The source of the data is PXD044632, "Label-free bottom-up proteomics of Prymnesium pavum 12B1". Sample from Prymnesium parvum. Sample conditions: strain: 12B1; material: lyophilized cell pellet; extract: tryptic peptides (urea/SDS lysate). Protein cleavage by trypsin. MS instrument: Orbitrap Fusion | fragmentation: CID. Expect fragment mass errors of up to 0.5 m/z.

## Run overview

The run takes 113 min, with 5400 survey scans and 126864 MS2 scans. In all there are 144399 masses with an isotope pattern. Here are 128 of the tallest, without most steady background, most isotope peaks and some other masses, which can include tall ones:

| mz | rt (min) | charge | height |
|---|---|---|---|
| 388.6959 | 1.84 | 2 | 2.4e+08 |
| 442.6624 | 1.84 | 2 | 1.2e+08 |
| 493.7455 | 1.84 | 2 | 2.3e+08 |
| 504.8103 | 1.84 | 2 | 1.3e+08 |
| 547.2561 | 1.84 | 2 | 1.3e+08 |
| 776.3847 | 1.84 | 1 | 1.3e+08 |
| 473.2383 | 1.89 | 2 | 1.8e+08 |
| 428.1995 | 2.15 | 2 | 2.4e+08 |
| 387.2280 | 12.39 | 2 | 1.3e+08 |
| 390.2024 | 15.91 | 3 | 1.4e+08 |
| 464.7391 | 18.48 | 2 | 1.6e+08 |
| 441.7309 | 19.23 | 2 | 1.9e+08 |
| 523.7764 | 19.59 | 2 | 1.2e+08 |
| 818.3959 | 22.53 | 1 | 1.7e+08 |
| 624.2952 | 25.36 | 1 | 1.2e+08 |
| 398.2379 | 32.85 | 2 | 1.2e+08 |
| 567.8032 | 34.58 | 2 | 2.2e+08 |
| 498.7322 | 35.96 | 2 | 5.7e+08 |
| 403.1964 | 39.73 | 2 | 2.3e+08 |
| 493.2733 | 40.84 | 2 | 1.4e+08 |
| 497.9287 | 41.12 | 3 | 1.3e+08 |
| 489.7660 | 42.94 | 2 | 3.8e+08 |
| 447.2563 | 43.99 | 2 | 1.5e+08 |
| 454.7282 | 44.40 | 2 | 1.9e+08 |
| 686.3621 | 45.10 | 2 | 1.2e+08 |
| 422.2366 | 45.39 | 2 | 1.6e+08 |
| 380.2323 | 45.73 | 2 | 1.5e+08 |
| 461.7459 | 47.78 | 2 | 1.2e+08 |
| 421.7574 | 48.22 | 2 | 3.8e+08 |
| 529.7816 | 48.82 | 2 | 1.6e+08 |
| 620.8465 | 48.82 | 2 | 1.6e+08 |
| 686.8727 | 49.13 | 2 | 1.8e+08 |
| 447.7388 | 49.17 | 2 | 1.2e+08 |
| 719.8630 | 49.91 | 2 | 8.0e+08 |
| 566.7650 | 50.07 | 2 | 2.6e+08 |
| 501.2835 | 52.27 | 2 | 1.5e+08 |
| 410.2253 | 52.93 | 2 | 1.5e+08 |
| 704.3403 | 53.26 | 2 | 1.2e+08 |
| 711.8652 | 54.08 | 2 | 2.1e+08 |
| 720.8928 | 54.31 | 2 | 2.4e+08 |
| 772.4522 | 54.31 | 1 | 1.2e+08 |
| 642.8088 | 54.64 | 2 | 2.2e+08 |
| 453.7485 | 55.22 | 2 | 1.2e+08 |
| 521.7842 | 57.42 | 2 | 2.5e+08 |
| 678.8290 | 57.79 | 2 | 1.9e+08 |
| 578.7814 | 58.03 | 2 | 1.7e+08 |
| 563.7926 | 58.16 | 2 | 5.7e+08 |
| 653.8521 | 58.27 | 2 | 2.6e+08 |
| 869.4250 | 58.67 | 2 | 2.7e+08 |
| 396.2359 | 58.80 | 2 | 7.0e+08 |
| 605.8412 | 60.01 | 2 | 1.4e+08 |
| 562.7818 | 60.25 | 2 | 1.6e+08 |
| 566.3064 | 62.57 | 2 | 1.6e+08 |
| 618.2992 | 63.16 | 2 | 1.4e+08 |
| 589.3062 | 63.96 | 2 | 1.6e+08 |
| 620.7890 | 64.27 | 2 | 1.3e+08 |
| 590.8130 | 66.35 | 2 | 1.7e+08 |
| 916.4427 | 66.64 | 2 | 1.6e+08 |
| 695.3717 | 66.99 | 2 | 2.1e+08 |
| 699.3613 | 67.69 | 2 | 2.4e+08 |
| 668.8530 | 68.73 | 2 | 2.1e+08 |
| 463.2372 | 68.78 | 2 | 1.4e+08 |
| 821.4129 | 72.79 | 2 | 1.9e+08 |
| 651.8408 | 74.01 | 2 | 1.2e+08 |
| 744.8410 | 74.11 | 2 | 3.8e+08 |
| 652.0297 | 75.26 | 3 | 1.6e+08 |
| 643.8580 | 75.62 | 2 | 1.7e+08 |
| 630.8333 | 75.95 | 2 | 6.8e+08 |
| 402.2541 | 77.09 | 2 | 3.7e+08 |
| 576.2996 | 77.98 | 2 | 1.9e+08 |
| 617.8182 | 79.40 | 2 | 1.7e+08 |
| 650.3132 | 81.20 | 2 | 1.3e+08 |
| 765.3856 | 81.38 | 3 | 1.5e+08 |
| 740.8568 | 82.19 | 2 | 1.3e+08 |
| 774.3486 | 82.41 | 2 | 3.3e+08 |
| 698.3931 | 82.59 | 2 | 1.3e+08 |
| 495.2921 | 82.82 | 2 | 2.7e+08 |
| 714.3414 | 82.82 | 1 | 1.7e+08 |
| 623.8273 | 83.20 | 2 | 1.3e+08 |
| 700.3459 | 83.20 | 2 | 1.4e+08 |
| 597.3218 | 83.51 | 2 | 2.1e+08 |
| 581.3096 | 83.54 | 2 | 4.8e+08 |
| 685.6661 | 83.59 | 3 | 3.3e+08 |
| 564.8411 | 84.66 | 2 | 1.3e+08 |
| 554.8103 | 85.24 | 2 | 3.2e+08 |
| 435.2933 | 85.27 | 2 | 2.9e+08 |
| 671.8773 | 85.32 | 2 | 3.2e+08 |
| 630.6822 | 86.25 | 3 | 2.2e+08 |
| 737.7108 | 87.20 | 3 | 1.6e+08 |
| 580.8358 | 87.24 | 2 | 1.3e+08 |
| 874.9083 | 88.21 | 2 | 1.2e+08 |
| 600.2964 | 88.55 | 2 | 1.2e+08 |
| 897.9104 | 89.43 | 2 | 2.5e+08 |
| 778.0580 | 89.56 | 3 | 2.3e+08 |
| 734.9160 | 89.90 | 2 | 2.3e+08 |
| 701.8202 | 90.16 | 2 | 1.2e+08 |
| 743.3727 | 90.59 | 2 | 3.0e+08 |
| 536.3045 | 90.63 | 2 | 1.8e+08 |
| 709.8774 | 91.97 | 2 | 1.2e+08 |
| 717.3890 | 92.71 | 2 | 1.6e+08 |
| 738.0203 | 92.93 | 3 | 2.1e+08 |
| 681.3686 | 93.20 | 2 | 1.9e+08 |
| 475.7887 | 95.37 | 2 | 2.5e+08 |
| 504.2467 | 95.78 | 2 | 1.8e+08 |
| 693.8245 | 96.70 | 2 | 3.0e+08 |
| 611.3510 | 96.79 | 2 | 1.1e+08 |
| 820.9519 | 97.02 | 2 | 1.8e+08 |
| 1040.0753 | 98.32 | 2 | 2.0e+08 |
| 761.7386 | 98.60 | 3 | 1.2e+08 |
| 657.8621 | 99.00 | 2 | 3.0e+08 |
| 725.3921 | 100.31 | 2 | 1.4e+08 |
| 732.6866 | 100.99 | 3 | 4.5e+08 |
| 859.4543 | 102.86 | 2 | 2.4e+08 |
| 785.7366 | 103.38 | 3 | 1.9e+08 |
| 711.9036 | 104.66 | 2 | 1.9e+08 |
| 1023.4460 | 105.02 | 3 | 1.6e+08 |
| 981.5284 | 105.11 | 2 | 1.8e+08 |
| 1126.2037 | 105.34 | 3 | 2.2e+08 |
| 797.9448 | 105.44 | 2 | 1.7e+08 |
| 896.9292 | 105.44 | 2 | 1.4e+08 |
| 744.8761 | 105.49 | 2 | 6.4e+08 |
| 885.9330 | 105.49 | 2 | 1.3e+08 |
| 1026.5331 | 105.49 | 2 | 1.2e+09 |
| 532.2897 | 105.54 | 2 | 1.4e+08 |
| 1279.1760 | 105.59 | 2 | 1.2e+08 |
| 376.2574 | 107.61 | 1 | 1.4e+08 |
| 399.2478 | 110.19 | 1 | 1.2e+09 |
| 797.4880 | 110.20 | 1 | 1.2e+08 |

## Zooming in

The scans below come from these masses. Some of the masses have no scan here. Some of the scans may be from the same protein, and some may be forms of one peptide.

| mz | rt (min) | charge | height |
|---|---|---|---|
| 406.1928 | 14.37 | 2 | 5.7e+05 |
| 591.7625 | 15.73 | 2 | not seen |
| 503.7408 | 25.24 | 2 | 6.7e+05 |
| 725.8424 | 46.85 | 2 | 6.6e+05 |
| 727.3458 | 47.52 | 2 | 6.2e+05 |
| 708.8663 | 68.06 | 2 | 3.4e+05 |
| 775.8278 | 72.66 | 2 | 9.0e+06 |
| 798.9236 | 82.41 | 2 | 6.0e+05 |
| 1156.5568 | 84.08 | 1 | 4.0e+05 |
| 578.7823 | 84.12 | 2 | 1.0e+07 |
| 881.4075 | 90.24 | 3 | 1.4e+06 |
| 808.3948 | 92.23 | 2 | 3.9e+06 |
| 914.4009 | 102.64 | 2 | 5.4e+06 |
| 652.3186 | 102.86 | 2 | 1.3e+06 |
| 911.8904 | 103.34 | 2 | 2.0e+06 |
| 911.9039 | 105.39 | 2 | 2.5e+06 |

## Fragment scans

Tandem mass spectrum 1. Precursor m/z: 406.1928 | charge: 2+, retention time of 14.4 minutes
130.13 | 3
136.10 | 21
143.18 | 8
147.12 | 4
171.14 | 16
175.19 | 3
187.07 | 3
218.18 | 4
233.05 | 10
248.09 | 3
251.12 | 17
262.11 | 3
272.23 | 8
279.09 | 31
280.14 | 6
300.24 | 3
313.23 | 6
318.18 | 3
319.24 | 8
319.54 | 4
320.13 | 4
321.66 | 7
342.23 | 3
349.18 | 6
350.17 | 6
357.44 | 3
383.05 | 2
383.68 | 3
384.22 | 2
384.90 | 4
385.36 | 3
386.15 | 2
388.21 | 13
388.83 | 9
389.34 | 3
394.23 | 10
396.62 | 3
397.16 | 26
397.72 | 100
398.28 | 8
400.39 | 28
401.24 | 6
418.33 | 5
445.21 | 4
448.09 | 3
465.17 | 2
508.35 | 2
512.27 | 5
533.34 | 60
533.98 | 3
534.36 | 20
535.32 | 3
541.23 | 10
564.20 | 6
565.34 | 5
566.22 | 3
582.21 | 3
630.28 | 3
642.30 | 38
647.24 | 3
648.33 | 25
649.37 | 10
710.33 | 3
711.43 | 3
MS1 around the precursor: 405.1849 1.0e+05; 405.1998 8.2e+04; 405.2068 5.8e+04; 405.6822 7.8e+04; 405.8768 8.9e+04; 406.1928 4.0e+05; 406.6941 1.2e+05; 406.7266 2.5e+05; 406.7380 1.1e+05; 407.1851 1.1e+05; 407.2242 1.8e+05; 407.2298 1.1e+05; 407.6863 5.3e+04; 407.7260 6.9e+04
Peak identities: y1 147.12, y2 218.18, y3 319.24, y4 418.33, y5 533.34, y6 648.33, b2 279.09, b3 394.23, y1-NH3 130.13, b6-H2O 647.24, a2 251.12, p-H2O++ 397.16, y6 isotope 649.37
Sequence: YDDVTAK
Posterior probability: 0.99
From: Uncharacterized protein (AB1Y20_020383, A0AB34JXG0)

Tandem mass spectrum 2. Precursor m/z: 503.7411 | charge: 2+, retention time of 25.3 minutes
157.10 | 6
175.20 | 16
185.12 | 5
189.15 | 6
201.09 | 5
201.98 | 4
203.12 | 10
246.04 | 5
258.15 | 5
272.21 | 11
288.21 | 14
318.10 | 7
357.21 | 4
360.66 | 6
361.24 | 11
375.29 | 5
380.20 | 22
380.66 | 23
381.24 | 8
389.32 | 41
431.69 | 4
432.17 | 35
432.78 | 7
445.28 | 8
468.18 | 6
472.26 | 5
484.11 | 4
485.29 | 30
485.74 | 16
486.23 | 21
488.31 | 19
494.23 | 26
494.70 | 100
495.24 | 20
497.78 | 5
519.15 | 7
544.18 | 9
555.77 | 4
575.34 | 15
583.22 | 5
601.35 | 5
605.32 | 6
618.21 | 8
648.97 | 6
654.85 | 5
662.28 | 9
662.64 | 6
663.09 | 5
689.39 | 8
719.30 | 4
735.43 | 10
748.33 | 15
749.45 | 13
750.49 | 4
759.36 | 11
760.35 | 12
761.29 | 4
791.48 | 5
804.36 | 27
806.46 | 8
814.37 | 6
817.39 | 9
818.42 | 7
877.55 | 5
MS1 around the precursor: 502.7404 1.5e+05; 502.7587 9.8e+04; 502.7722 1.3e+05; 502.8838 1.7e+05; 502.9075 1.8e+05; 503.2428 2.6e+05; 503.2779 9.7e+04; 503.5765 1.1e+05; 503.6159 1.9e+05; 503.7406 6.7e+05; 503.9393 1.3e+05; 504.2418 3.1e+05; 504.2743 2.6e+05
Peak identities: y1 175.20, y2 288.21, y3 389.32, y4 488.31, y5 575.34, y6 689.39, y7 804.36, b2 203.12, b3 318.10, b4 432.17, b5 519.15, b6 618.21, b7 719.30, y1-H2O 157.10, b2-H2O 185.12, b8-H2O 814.37, p-H2O++ 494.70
Sequence: SDDNSVTIR
Posterior probability: 0.99
From: Adenylate kinase (AB1Y20_012494, A0AB34II17)

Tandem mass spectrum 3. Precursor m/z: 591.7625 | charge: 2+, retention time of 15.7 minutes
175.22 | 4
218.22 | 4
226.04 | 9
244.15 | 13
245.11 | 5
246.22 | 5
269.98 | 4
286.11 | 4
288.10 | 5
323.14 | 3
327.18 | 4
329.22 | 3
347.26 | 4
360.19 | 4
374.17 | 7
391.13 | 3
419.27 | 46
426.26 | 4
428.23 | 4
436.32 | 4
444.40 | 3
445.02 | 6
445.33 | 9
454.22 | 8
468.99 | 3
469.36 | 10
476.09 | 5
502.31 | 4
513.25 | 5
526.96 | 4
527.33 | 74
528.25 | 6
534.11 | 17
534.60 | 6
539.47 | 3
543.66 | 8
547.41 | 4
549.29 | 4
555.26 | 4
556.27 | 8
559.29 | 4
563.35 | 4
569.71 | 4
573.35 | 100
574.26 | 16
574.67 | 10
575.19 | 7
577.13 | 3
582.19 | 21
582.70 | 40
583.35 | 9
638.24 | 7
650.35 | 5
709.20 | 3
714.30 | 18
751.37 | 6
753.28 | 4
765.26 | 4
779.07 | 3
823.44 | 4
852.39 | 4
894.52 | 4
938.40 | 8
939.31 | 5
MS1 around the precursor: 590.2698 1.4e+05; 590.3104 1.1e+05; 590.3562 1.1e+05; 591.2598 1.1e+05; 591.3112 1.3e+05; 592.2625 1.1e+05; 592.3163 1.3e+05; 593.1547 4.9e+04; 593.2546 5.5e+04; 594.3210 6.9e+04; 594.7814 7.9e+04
Peak identities: none
Sequence: unassigned

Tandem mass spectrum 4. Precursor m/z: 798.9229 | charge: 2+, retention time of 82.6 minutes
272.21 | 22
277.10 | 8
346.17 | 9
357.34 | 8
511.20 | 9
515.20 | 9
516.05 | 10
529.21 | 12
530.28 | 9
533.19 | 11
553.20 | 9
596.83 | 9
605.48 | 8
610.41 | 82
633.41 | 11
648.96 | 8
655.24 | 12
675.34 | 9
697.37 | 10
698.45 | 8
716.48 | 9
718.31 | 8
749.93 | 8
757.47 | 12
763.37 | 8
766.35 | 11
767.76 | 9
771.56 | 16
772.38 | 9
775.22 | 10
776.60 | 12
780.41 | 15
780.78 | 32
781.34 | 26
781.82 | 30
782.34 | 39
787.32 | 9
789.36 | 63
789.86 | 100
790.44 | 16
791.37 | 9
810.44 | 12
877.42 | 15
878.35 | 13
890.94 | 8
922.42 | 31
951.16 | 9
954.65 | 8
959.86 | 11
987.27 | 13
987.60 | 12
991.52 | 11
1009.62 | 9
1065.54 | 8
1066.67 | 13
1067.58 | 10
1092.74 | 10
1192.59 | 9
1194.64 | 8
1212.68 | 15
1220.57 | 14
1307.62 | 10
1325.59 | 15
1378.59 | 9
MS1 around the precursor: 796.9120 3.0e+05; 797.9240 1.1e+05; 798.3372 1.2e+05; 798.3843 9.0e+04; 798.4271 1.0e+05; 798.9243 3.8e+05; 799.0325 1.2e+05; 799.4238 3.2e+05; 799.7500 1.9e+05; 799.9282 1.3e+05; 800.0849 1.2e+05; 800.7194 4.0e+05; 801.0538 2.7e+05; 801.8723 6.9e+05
Peak identities: y2 272.21, y5 610.41, y7 810.44, y9 1009.62, y14++ 763.37, b7 716.48, b8 787.32, b10 987.60, b12 1212.68, b13 1325.59, y9-H2O 991.52, b11-H2O 1066.67, b13-H2O 1307.62, y11 or b12-H2O 1194.64, p-H2O++ 789.86
Sequence: APFSGQQASLPQIPR
Posterior probability: 0.99
From: biotin synthase (AB1Y20_019768, A0AB34JWV1)

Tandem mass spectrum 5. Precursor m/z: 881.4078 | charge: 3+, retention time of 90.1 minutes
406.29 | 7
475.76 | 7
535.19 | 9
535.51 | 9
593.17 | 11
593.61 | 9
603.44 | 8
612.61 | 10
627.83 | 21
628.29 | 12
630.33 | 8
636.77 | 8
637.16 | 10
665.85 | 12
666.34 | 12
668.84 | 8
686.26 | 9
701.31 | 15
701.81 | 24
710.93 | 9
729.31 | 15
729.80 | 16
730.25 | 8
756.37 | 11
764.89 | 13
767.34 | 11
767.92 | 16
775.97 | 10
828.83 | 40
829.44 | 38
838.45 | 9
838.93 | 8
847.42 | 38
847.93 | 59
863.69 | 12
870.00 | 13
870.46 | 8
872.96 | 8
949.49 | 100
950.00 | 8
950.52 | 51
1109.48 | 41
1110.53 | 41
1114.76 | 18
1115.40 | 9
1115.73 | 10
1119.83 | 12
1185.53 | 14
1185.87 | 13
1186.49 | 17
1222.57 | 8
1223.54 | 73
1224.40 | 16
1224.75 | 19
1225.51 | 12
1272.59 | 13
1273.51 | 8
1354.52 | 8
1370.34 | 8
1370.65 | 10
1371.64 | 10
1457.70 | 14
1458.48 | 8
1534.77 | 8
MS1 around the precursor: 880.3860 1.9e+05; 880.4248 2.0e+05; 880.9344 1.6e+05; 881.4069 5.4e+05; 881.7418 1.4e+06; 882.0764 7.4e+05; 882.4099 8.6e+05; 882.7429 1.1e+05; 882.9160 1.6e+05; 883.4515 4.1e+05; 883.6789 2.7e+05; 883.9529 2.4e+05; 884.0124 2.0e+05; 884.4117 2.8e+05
Peak identities: y4 406.29, y5 535.19, y6 666.34, y8 949.49, y9 1109.48, y10 1223.54, y11 1370.65, y12 1457.70, y12++ 729.80, y13++ 764.89, y20++ 1115.40, y22++ 1222.57, b6 630.33, b12 1185.53, b12++ 593.61, b13++ 637.16, b15++ 767.34, b16++ 847.42, b13-H2O++ 627.83, b16-H2O++ 838.45, y10 isotope 1224.40, y11 isotope 1371.64
Sequence: VVSQSEGKDLAASFNC[Carbamidomethyl]PWMETSAK
Posterior probability: 0.90
From: Uncharacterized protein (AB1Y20_005137, A0AB34J6E0)

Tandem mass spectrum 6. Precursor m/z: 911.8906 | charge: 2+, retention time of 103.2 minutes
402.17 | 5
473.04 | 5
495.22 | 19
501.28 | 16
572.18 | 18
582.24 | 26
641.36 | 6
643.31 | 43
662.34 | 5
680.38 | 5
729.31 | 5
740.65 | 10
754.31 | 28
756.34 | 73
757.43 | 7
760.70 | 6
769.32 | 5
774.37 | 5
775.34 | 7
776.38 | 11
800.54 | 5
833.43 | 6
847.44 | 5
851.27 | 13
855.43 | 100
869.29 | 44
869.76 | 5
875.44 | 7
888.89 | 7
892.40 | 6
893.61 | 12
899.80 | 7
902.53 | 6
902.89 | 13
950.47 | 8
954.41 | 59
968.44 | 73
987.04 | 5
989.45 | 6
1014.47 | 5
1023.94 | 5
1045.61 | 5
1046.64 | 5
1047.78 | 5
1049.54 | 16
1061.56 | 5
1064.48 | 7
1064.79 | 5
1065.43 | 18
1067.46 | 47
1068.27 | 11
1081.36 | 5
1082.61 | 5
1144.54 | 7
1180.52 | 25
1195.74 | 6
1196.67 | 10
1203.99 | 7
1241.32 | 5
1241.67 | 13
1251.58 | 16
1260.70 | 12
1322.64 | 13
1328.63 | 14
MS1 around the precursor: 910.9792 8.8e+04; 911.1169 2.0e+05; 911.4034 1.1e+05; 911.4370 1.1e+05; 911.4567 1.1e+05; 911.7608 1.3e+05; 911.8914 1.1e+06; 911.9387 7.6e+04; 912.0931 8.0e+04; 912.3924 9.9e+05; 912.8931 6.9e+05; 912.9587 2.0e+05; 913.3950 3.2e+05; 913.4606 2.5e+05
Peak identities: none
Sequence: unassigned

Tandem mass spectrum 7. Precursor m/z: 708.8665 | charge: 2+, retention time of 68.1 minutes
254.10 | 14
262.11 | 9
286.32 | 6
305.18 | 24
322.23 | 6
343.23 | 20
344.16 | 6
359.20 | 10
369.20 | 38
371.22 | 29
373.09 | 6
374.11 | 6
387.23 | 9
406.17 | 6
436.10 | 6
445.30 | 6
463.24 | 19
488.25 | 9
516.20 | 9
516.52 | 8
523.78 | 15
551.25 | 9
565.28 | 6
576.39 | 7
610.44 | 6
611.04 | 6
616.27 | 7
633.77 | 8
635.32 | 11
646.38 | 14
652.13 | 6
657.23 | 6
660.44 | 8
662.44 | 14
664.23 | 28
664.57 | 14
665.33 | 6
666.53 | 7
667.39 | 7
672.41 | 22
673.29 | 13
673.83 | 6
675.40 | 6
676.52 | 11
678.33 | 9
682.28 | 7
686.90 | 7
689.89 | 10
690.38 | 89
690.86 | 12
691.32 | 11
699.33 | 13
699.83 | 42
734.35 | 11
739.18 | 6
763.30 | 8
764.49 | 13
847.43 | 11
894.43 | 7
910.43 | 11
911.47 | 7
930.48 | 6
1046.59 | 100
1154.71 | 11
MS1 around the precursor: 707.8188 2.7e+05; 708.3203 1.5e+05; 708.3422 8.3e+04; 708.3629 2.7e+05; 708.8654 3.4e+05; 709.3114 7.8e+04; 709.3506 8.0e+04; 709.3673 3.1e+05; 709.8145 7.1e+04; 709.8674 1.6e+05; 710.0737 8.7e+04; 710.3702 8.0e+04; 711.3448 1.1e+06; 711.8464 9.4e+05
Peak identities: y2 262.11, y4 436.10, y5 565.28, y6 678.33, y10 1046.59, y10++ 523.78, b4 371.22, b7 610.44, y6-H2O 660.44, b3-H2O 254.10, a4 343.23, p-H2O++ 699.83
Sequence: GTLVPAAELESSSR
Posterior probability: 0.90
From: Uncharacterized protein (AB1Y20_015163, A0AB34JZY9)

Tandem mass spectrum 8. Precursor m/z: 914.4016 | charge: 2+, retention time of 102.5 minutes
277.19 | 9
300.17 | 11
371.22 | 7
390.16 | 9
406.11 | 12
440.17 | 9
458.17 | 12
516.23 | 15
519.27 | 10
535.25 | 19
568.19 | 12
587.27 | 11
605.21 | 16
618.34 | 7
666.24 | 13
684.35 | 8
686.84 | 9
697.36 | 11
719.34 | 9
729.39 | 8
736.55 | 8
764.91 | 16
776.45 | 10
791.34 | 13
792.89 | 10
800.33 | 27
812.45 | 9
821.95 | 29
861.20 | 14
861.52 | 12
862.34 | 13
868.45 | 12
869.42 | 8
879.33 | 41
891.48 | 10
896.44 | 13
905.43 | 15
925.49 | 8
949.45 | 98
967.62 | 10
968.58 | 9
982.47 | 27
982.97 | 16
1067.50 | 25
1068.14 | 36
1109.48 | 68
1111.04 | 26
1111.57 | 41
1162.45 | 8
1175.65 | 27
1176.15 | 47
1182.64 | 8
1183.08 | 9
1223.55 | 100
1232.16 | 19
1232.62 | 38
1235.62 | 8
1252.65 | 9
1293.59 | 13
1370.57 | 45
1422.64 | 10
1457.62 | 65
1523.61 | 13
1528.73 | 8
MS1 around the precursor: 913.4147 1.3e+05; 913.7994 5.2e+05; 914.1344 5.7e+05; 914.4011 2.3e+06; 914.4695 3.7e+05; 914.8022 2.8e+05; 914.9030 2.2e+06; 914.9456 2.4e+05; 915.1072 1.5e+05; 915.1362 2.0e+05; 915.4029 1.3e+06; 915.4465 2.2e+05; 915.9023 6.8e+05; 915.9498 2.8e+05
Compared with scan 5, the neutral mass is about 814.41 Da lighter. Recurring here: that scan's y6, y8, y9, y10, y11, y12, y12++ and y13++. Shifted by that mass: scan 5's b12 to 371.22 (b4 here).
Peak identities: y4 406.11, y5 535.25, y6 666.24, y8 949.45, y9 1109.48, y10 1223.55, y11 1370.57, y12 1457.62, y12++ 729.39, y13 1528.73, y13++ 764.91, y14++ 800.33, b3 300.17, b4 371.22, b5 458.17, b6 605.21, b7 719.34, b8 879.33, b10 1162.45, b11 1293.59, b12 1422.64, b13 1523.61, b5-H2O 440.17, b6-H2O 587.27, p-H2O++ 905.43
Sequence: DLAASFNC[Carbamidomethyl]PWMETSAK
Posterior probability: 0.99
From: Uncharacterized protein (AB1Y20_005137, A0AB34J6E0)

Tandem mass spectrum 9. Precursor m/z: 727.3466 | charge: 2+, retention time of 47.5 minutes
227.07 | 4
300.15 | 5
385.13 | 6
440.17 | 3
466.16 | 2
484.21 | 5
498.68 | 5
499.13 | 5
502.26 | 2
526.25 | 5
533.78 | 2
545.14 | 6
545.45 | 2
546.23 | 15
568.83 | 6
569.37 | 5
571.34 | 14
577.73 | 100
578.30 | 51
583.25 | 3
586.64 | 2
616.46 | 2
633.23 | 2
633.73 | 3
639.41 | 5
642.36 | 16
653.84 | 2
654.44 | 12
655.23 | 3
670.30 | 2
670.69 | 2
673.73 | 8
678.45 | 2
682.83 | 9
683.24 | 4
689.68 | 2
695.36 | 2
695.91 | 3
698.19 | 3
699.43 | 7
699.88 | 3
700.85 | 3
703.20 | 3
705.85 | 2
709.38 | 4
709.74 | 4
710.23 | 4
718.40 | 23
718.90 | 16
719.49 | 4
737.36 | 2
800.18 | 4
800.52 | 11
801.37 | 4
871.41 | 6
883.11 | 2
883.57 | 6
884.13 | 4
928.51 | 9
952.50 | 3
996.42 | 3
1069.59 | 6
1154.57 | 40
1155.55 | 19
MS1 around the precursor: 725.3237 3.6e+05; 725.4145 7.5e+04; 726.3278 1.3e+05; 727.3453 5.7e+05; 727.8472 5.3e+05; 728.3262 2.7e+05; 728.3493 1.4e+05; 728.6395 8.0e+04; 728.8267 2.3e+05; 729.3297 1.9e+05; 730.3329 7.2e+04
Peak identities: y4 385.13, y5 484.21, y6 571.34, y7 699.43, y8 800.52, y9 871.41, y10 928.51, y12 1154.57, y12++ 577.73, y13++ 642.36, b3 300.15, b5 526.25, b6 583.25, b7 654.44, b9 883.57, b11 1069.59, b14++ 682.83, b8-H2O 737.36, b10-H2O 952.50, p-H2O++ 718.40, y8 isotope 801.37, y12 isotope 1155.55
Sequence: GLEPEGATQSVHASA
Posterior probability: 0.99
From: biotin synthase (AB1Y20_019768, A0AB34JWV1)

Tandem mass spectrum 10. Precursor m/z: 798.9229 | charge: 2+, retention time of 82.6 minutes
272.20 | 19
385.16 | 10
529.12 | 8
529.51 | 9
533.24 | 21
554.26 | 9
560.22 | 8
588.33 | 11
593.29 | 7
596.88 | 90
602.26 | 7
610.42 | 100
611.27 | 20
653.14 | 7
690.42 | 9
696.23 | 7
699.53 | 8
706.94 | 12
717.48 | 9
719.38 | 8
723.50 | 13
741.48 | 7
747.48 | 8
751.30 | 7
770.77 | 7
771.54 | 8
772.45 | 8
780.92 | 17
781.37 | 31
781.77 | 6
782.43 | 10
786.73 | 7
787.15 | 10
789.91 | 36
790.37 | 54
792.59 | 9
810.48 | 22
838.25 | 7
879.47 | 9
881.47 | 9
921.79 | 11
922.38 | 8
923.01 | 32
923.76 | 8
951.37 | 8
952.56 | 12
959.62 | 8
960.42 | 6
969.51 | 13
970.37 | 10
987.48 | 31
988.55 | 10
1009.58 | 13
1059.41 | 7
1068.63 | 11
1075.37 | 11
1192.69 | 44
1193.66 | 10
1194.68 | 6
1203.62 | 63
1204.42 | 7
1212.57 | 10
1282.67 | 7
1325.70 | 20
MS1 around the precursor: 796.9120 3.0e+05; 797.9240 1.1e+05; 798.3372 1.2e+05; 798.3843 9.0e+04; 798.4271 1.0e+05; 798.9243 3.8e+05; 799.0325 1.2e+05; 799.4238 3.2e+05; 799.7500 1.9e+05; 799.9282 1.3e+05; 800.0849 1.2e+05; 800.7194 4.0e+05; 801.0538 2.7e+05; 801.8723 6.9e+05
The same precursor as scan 4 and at about the same time. Shared peaks include that scan's b10, b12, b13, y2, y5, y7 and y9.
Peak identities: y2 272.20, y5 610.42, y6 723.50, y7 810.48, y8 881.47, y9 1009.58, b6 588.33, b10 987.48, b12 1212.57, b13 1325.70, y5-NH3 593.29, y7-H2O 792.59, b4-H2O 385.16, b10-H2O 969.51, a6 560.22, p-H2O++ 790.37, y5 isotope 611.27, b10-H2O isotope 970.37, b10 isotope 988.55
Sequence: APFSGQQASLPQIPR
Posterior probability: 0.99
From: biotin synthase (AB1Y20_019768, A0AB34JWV1)

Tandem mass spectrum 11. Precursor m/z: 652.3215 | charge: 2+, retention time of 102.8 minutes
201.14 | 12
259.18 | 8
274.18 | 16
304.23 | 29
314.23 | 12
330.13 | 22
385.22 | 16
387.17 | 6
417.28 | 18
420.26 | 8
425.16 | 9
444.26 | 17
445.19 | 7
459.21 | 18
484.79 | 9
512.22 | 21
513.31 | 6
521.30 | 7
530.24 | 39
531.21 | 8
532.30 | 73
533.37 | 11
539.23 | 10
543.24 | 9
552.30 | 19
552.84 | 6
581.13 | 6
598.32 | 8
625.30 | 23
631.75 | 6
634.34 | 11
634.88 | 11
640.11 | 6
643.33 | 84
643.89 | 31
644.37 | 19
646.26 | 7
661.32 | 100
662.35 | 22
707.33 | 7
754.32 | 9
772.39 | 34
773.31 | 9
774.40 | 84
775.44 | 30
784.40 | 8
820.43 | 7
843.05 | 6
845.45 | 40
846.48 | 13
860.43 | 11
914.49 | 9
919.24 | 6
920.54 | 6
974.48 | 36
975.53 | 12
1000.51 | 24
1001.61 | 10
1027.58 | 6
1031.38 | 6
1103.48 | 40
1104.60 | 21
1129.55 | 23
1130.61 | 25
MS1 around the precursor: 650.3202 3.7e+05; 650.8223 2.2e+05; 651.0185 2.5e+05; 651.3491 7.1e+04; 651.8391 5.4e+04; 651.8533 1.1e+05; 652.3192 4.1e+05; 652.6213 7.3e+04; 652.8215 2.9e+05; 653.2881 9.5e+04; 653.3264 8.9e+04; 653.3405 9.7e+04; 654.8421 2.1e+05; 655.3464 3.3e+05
Peak identities: y2 304.23, y3 417.28, y4 532.30, y5 661.32, y6 774.40, y7 845.45, y8 974.48, y9 1103.48, y9++ 552.30, b2 201.14, b3 330.13, b4 459.21, b5 530.24, b7 772.39, b9 1000.51, b10 1129.55, b5-H2O 512.22, b6-H2O 625.30, b7-H2O 754.32, b5-H2O isotope 513.31, b5 isotope 531.21, y4 isotope 533.37, y5 isotope 662.35, b7 isotope 773.31, y6 isotope 775.44, y7 isotope 846.48, y8 isotope 975.53, b9 isotope 1001.61, y9 isotope 1104.60
Sequence: SLEEALEDLER
Posterior probability: 0.99
From: Uncharacterized protein (AB1Y20_009816, A0AB34K521)

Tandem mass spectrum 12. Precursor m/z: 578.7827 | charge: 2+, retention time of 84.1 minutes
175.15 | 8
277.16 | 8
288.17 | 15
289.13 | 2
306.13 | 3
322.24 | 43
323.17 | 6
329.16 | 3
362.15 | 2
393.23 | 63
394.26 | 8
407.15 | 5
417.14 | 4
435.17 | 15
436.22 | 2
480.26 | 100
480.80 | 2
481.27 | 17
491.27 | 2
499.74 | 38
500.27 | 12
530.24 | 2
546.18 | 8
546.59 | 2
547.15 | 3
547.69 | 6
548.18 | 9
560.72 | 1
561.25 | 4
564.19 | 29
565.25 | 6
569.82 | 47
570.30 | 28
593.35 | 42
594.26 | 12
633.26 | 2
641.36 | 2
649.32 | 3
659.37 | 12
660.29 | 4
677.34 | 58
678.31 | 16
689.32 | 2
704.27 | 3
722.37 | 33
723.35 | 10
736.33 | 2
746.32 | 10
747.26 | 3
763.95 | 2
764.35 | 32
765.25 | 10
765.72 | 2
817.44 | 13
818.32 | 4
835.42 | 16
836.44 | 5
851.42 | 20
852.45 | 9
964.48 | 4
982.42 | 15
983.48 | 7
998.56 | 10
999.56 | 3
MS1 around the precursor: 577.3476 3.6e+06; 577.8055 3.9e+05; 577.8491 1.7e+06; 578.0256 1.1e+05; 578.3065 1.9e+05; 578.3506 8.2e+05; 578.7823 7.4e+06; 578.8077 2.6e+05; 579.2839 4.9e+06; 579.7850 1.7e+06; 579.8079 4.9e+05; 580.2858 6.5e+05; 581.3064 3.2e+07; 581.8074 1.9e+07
Peak identities: y1 175.15, y2 322.24, y3 393.23, y4 480.26, y5 593.35, y6 722.37, y7 851.42, y8 998.56, y8++ 499.74, b3 306.13, b4 435.17, b5 564.19, b6 677.34, b7 764.35, b8 835.42, b9 982.42, b3-H2O 288.17, b4-H2O 417.14, b5-H2O 546.18, b6-H2O 659.37, b7-H2O 746.32, b8-H2O 817.44, b9-H2O 964.48, a4 407.15, a6 649.32, p-H2O++ 569.82, y3 isotope 394.26, b4 isotope 436.22, b5 isotope 565.25, y5 isotope 594.26, b6-H2O isotope 660.29, b6 isotope 678.31, y6 isotope 723.35, b7-H2O isotope 747.26, b7 isotope 765.25, b8-H2O isotope 818.32, b8 isotope 836.44, y7 isotope 852.45, b9 isotope 983.48, y8 isotope 999.56
Sequence: GTFEEISAFR
Posterior probability: 0.99
From: Uncharacterized protein (AB1Y20_005137, A0AB34J6E0)

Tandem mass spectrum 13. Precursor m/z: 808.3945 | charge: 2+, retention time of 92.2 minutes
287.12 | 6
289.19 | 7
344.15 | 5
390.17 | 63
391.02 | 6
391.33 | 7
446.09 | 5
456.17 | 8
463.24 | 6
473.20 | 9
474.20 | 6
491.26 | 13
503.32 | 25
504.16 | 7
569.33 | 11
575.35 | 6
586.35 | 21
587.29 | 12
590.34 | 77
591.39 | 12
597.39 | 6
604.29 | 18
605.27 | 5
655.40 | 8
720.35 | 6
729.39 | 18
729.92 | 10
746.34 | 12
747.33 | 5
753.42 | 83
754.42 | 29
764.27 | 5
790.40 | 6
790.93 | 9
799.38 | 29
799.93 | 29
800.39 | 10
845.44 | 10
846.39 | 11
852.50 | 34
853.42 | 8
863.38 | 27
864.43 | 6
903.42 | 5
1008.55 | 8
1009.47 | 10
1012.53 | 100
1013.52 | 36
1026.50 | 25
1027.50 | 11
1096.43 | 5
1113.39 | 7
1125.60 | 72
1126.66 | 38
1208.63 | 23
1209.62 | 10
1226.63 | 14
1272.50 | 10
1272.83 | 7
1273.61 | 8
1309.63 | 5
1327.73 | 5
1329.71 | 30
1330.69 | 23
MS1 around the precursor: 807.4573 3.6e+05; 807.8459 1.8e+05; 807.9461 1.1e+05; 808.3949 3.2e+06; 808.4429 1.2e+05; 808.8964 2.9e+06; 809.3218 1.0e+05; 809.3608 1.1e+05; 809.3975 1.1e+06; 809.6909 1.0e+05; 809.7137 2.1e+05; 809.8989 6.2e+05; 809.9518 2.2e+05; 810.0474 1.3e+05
Peak identities: y2 289.19, y3 390.17, y4 503.32, y5 590.34, y6 753.42, y7 852.50, y8 1012.53, y9 1125.60, y11 1329.71, y12++ 729.39, b3 287.12, b4 344.15, b5 491.26, b6 604.29, b7 764.27, b8 863.38, b9 1026.50, b10 1113.39, b11 1226.63, b12 1327.73, y12-H2O++ 720.35, b5-H2O 473.20, b6-H2O 586.35, b7-H2O 746.34, b8-H2O 845.44, b8-NH3 846.39, b9-H2O 1008.55, b9-NH3 1009.47, b10-NH3 1096.43, b11-H2O 1208.63, b12-H2O 1309.63, a5 463.24, p-H2O++ 799.38, y3 isotope 391.02, y4 isotope 504.16, y5 isotope 591.39, b6 isotope 605.27, y6 isotope 754.42, y7 isotope 853.42, b8 isotope 864.43, y8 isotope 1013.52, b9 isotope 1027.50, y9 isotope 1126.66, y11 isotope 1330.69
Sequence: TGQGFLC[Carbamidomethyl]VYSITNR
Posterior probability: 0.99
From: Uncharacterized protein (AB1Y20_005137, A0AB34J6E0)

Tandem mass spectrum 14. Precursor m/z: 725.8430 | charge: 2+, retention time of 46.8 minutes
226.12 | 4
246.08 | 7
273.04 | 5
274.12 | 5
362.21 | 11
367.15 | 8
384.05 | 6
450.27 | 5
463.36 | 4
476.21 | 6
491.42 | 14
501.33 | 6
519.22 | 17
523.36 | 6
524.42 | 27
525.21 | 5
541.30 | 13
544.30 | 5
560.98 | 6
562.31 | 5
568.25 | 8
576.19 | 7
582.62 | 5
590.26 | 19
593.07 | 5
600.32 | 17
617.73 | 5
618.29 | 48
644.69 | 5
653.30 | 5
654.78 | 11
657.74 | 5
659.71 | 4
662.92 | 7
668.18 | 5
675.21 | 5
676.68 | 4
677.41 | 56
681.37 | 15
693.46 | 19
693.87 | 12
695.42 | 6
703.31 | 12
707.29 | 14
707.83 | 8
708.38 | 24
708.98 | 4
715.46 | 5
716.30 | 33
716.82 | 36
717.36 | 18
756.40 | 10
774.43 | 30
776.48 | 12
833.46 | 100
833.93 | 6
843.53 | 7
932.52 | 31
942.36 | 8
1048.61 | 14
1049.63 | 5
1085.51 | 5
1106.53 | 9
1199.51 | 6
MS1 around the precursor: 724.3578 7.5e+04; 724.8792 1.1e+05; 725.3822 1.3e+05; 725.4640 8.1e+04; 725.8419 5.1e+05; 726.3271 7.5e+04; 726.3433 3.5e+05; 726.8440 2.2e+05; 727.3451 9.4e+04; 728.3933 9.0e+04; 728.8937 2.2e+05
Peak identities: y5 519.22, y6 618.29, y8 774.43, b6 677.41, b8 833.46, b9 932.52, y5-H2O 501.33, y6-H2O 600.32, y8-H2O 756.40, p-H2O++ 716.82
Sequence: DATKM[Oxidation]NGVVEEGGK
Posterior probability: 0.75
Not ruled out: none of these (0.25)
From: Kinase (AB1Y20_009056, A0AB34K0I0), if the peptide is right

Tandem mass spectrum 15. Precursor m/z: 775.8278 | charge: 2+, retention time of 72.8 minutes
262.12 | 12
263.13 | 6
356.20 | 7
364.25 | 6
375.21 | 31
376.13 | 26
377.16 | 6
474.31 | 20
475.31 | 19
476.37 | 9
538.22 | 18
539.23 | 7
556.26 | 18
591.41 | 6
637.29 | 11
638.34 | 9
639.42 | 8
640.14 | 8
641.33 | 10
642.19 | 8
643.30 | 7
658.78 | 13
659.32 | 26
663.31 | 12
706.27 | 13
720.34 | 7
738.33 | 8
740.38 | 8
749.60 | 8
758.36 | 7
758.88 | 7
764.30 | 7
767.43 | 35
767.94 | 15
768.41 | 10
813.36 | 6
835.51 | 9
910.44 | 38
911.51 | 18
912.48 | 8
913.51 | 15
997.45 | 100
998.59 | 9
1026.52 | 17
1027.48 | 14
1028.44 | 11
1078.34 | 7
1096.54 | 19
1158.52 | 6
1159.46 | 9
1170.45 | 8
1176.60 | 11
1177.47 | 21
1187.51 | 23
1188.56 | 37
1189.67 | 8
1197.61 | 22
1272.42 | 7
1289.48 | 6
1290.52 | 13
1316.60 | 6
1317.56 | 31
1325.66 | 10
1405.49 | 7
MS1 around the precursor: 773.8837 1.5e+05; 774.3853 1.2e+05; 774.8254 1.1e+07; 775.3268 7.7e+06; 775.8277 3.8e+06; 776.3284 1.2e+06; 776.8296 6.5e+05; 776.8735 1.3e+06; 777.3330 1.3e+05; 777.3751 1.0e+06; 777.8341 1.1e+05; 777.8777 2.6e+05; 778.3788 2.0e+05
Peak identities: none
Sequence: none found

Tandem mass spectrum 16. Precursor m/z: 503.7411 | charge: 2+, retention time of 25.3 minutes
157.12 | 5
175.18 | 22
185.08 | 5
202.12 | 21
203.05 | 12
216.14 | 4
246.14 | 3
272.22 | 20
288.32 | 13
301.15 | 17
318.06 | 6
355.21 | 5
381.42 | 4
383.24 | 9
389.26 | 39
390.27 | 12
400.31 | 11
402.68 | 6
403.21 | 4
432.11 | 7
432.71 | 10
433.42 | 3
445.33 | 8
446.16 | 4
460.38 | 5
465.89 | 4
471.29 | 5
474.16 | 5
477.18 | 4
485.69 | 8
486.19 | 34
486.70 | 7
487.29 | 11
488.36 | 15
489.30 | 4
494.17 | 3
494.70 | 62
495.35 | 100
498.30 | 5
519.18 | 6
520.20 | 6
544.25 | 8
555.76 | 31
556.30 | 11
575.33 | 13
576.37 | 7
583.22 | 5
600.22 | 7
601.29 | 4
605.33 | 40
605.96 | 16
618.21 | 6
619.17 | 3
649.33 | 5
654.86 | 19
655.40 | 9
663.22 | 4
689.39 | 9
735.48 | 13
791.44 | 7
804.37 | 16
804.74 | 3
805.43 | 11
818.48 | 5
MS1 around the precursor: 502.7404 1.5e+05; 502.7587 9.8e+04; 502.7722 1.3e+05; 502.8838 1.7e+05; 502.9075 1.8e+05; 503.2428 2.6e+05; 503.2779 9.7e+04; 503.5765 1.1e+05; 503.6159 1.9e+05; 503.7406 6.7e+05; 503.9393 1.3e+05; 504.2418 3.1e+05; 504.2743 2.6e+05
The same precursor as scan 2 and at about the same time. Shared peaks include that scan's b5, b6, y1, y3, y4, y5, y6 and y7.
Peak identities: y1 175.18, y3 389.26, y4 488.36, y5 575.33, y6 689.39, y7 804.37, y7++ 402.68, b2 203.05, b3 318.06, b4 432.11, b5 519.18, b6 618.21, y1-H2O 157.12, y4-NH3 471.29, b2-H2O 185.08, b6-H2O 600.22, y2 or y5++ 288.32, p-H2O++ 494.70, y3 isotope 390.27, y4 isotope 489.30, b6 isotope 619.17
Sequence: SDDNSVTIR
Posterior probability: 0.99
From: Adenylate kinase (AB1Y20_012494, A0AB34II17)

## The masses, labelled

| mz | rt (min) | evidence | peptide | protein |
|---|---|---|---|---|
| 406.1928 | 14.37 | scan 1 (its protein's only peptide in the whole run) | YDDVTAK | Uncharacterized protein (A0AB34JXG0) (rests on one peptide) |
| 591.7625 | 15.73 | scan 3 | not assigned | - |
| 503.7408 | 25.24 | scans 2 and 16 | SDDNSVTIR | Adenylate kinase (A0AB34II17) |
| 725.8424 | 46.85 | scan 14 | DATKM[Oxidation]NGVVEEGGK (uncertain) | Kinase (A0AB34K0I0), if the peptide is right |
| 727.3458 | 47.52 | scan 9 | GLEPEGATQSVHASA | biotin synthase (A0AB34JWV1) |
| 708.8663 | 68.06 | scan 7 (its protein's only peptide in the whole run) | GTLVPAAELESSSR | Uncharacterized protein (A0AB34JZY9) (rests on one peptide) |
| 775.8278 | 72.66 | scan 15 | not assigned | - |
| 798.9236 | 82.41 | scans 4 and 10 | APFSGQQASLPQIPR | biotin synthase (A0AB34JWV1) |
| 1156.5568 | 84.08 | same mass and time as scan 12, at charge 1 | GTFEEISAFR | Uncharacterized protein (A0AB34J6E0) |
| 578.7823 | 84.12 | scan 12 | GTFEEISAFR | Uncharacterized protein (A0AB34J6E0) |
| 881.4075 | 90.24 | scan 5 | VVSQSEGKDLAASFNC[Carbamidomethyl]PWMETSAK | Uncharacterized protein (A0AB34J6E0) |
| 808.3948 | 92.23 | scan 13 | TGQGFLC[Carbamidomethyl]VYSITNR | Uncharacterized protein (A0AB34J6E0) |
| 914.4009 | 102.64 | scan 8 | DLAASFNC[Carbamidomethyl]PWMETSAK | Uncharacterized protein (A0AB34J6E0) |
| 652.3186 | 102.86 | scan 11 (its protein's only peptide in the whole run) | SLEEALEDLER | Uncharacterized protein (A0AB34K521) (rests on one peptide) |
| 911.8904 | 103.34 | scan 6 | not assigned | - |
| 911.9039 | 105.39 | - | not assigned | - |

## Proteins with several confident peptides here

- Scans 4, 9 and 10: 2 peptides of biotin synthase (AB1Y20_019768, A0AB34JWV1). These scans cover residues 371-400 of its 400 residues.
- Scans 5, 8, 12 and 13: 4 peptides of Uncharacterized protein (AB1Y20_005137, A0AB34J6E0). These scans cover residues 74-97 and 125-148 of its 187 residues.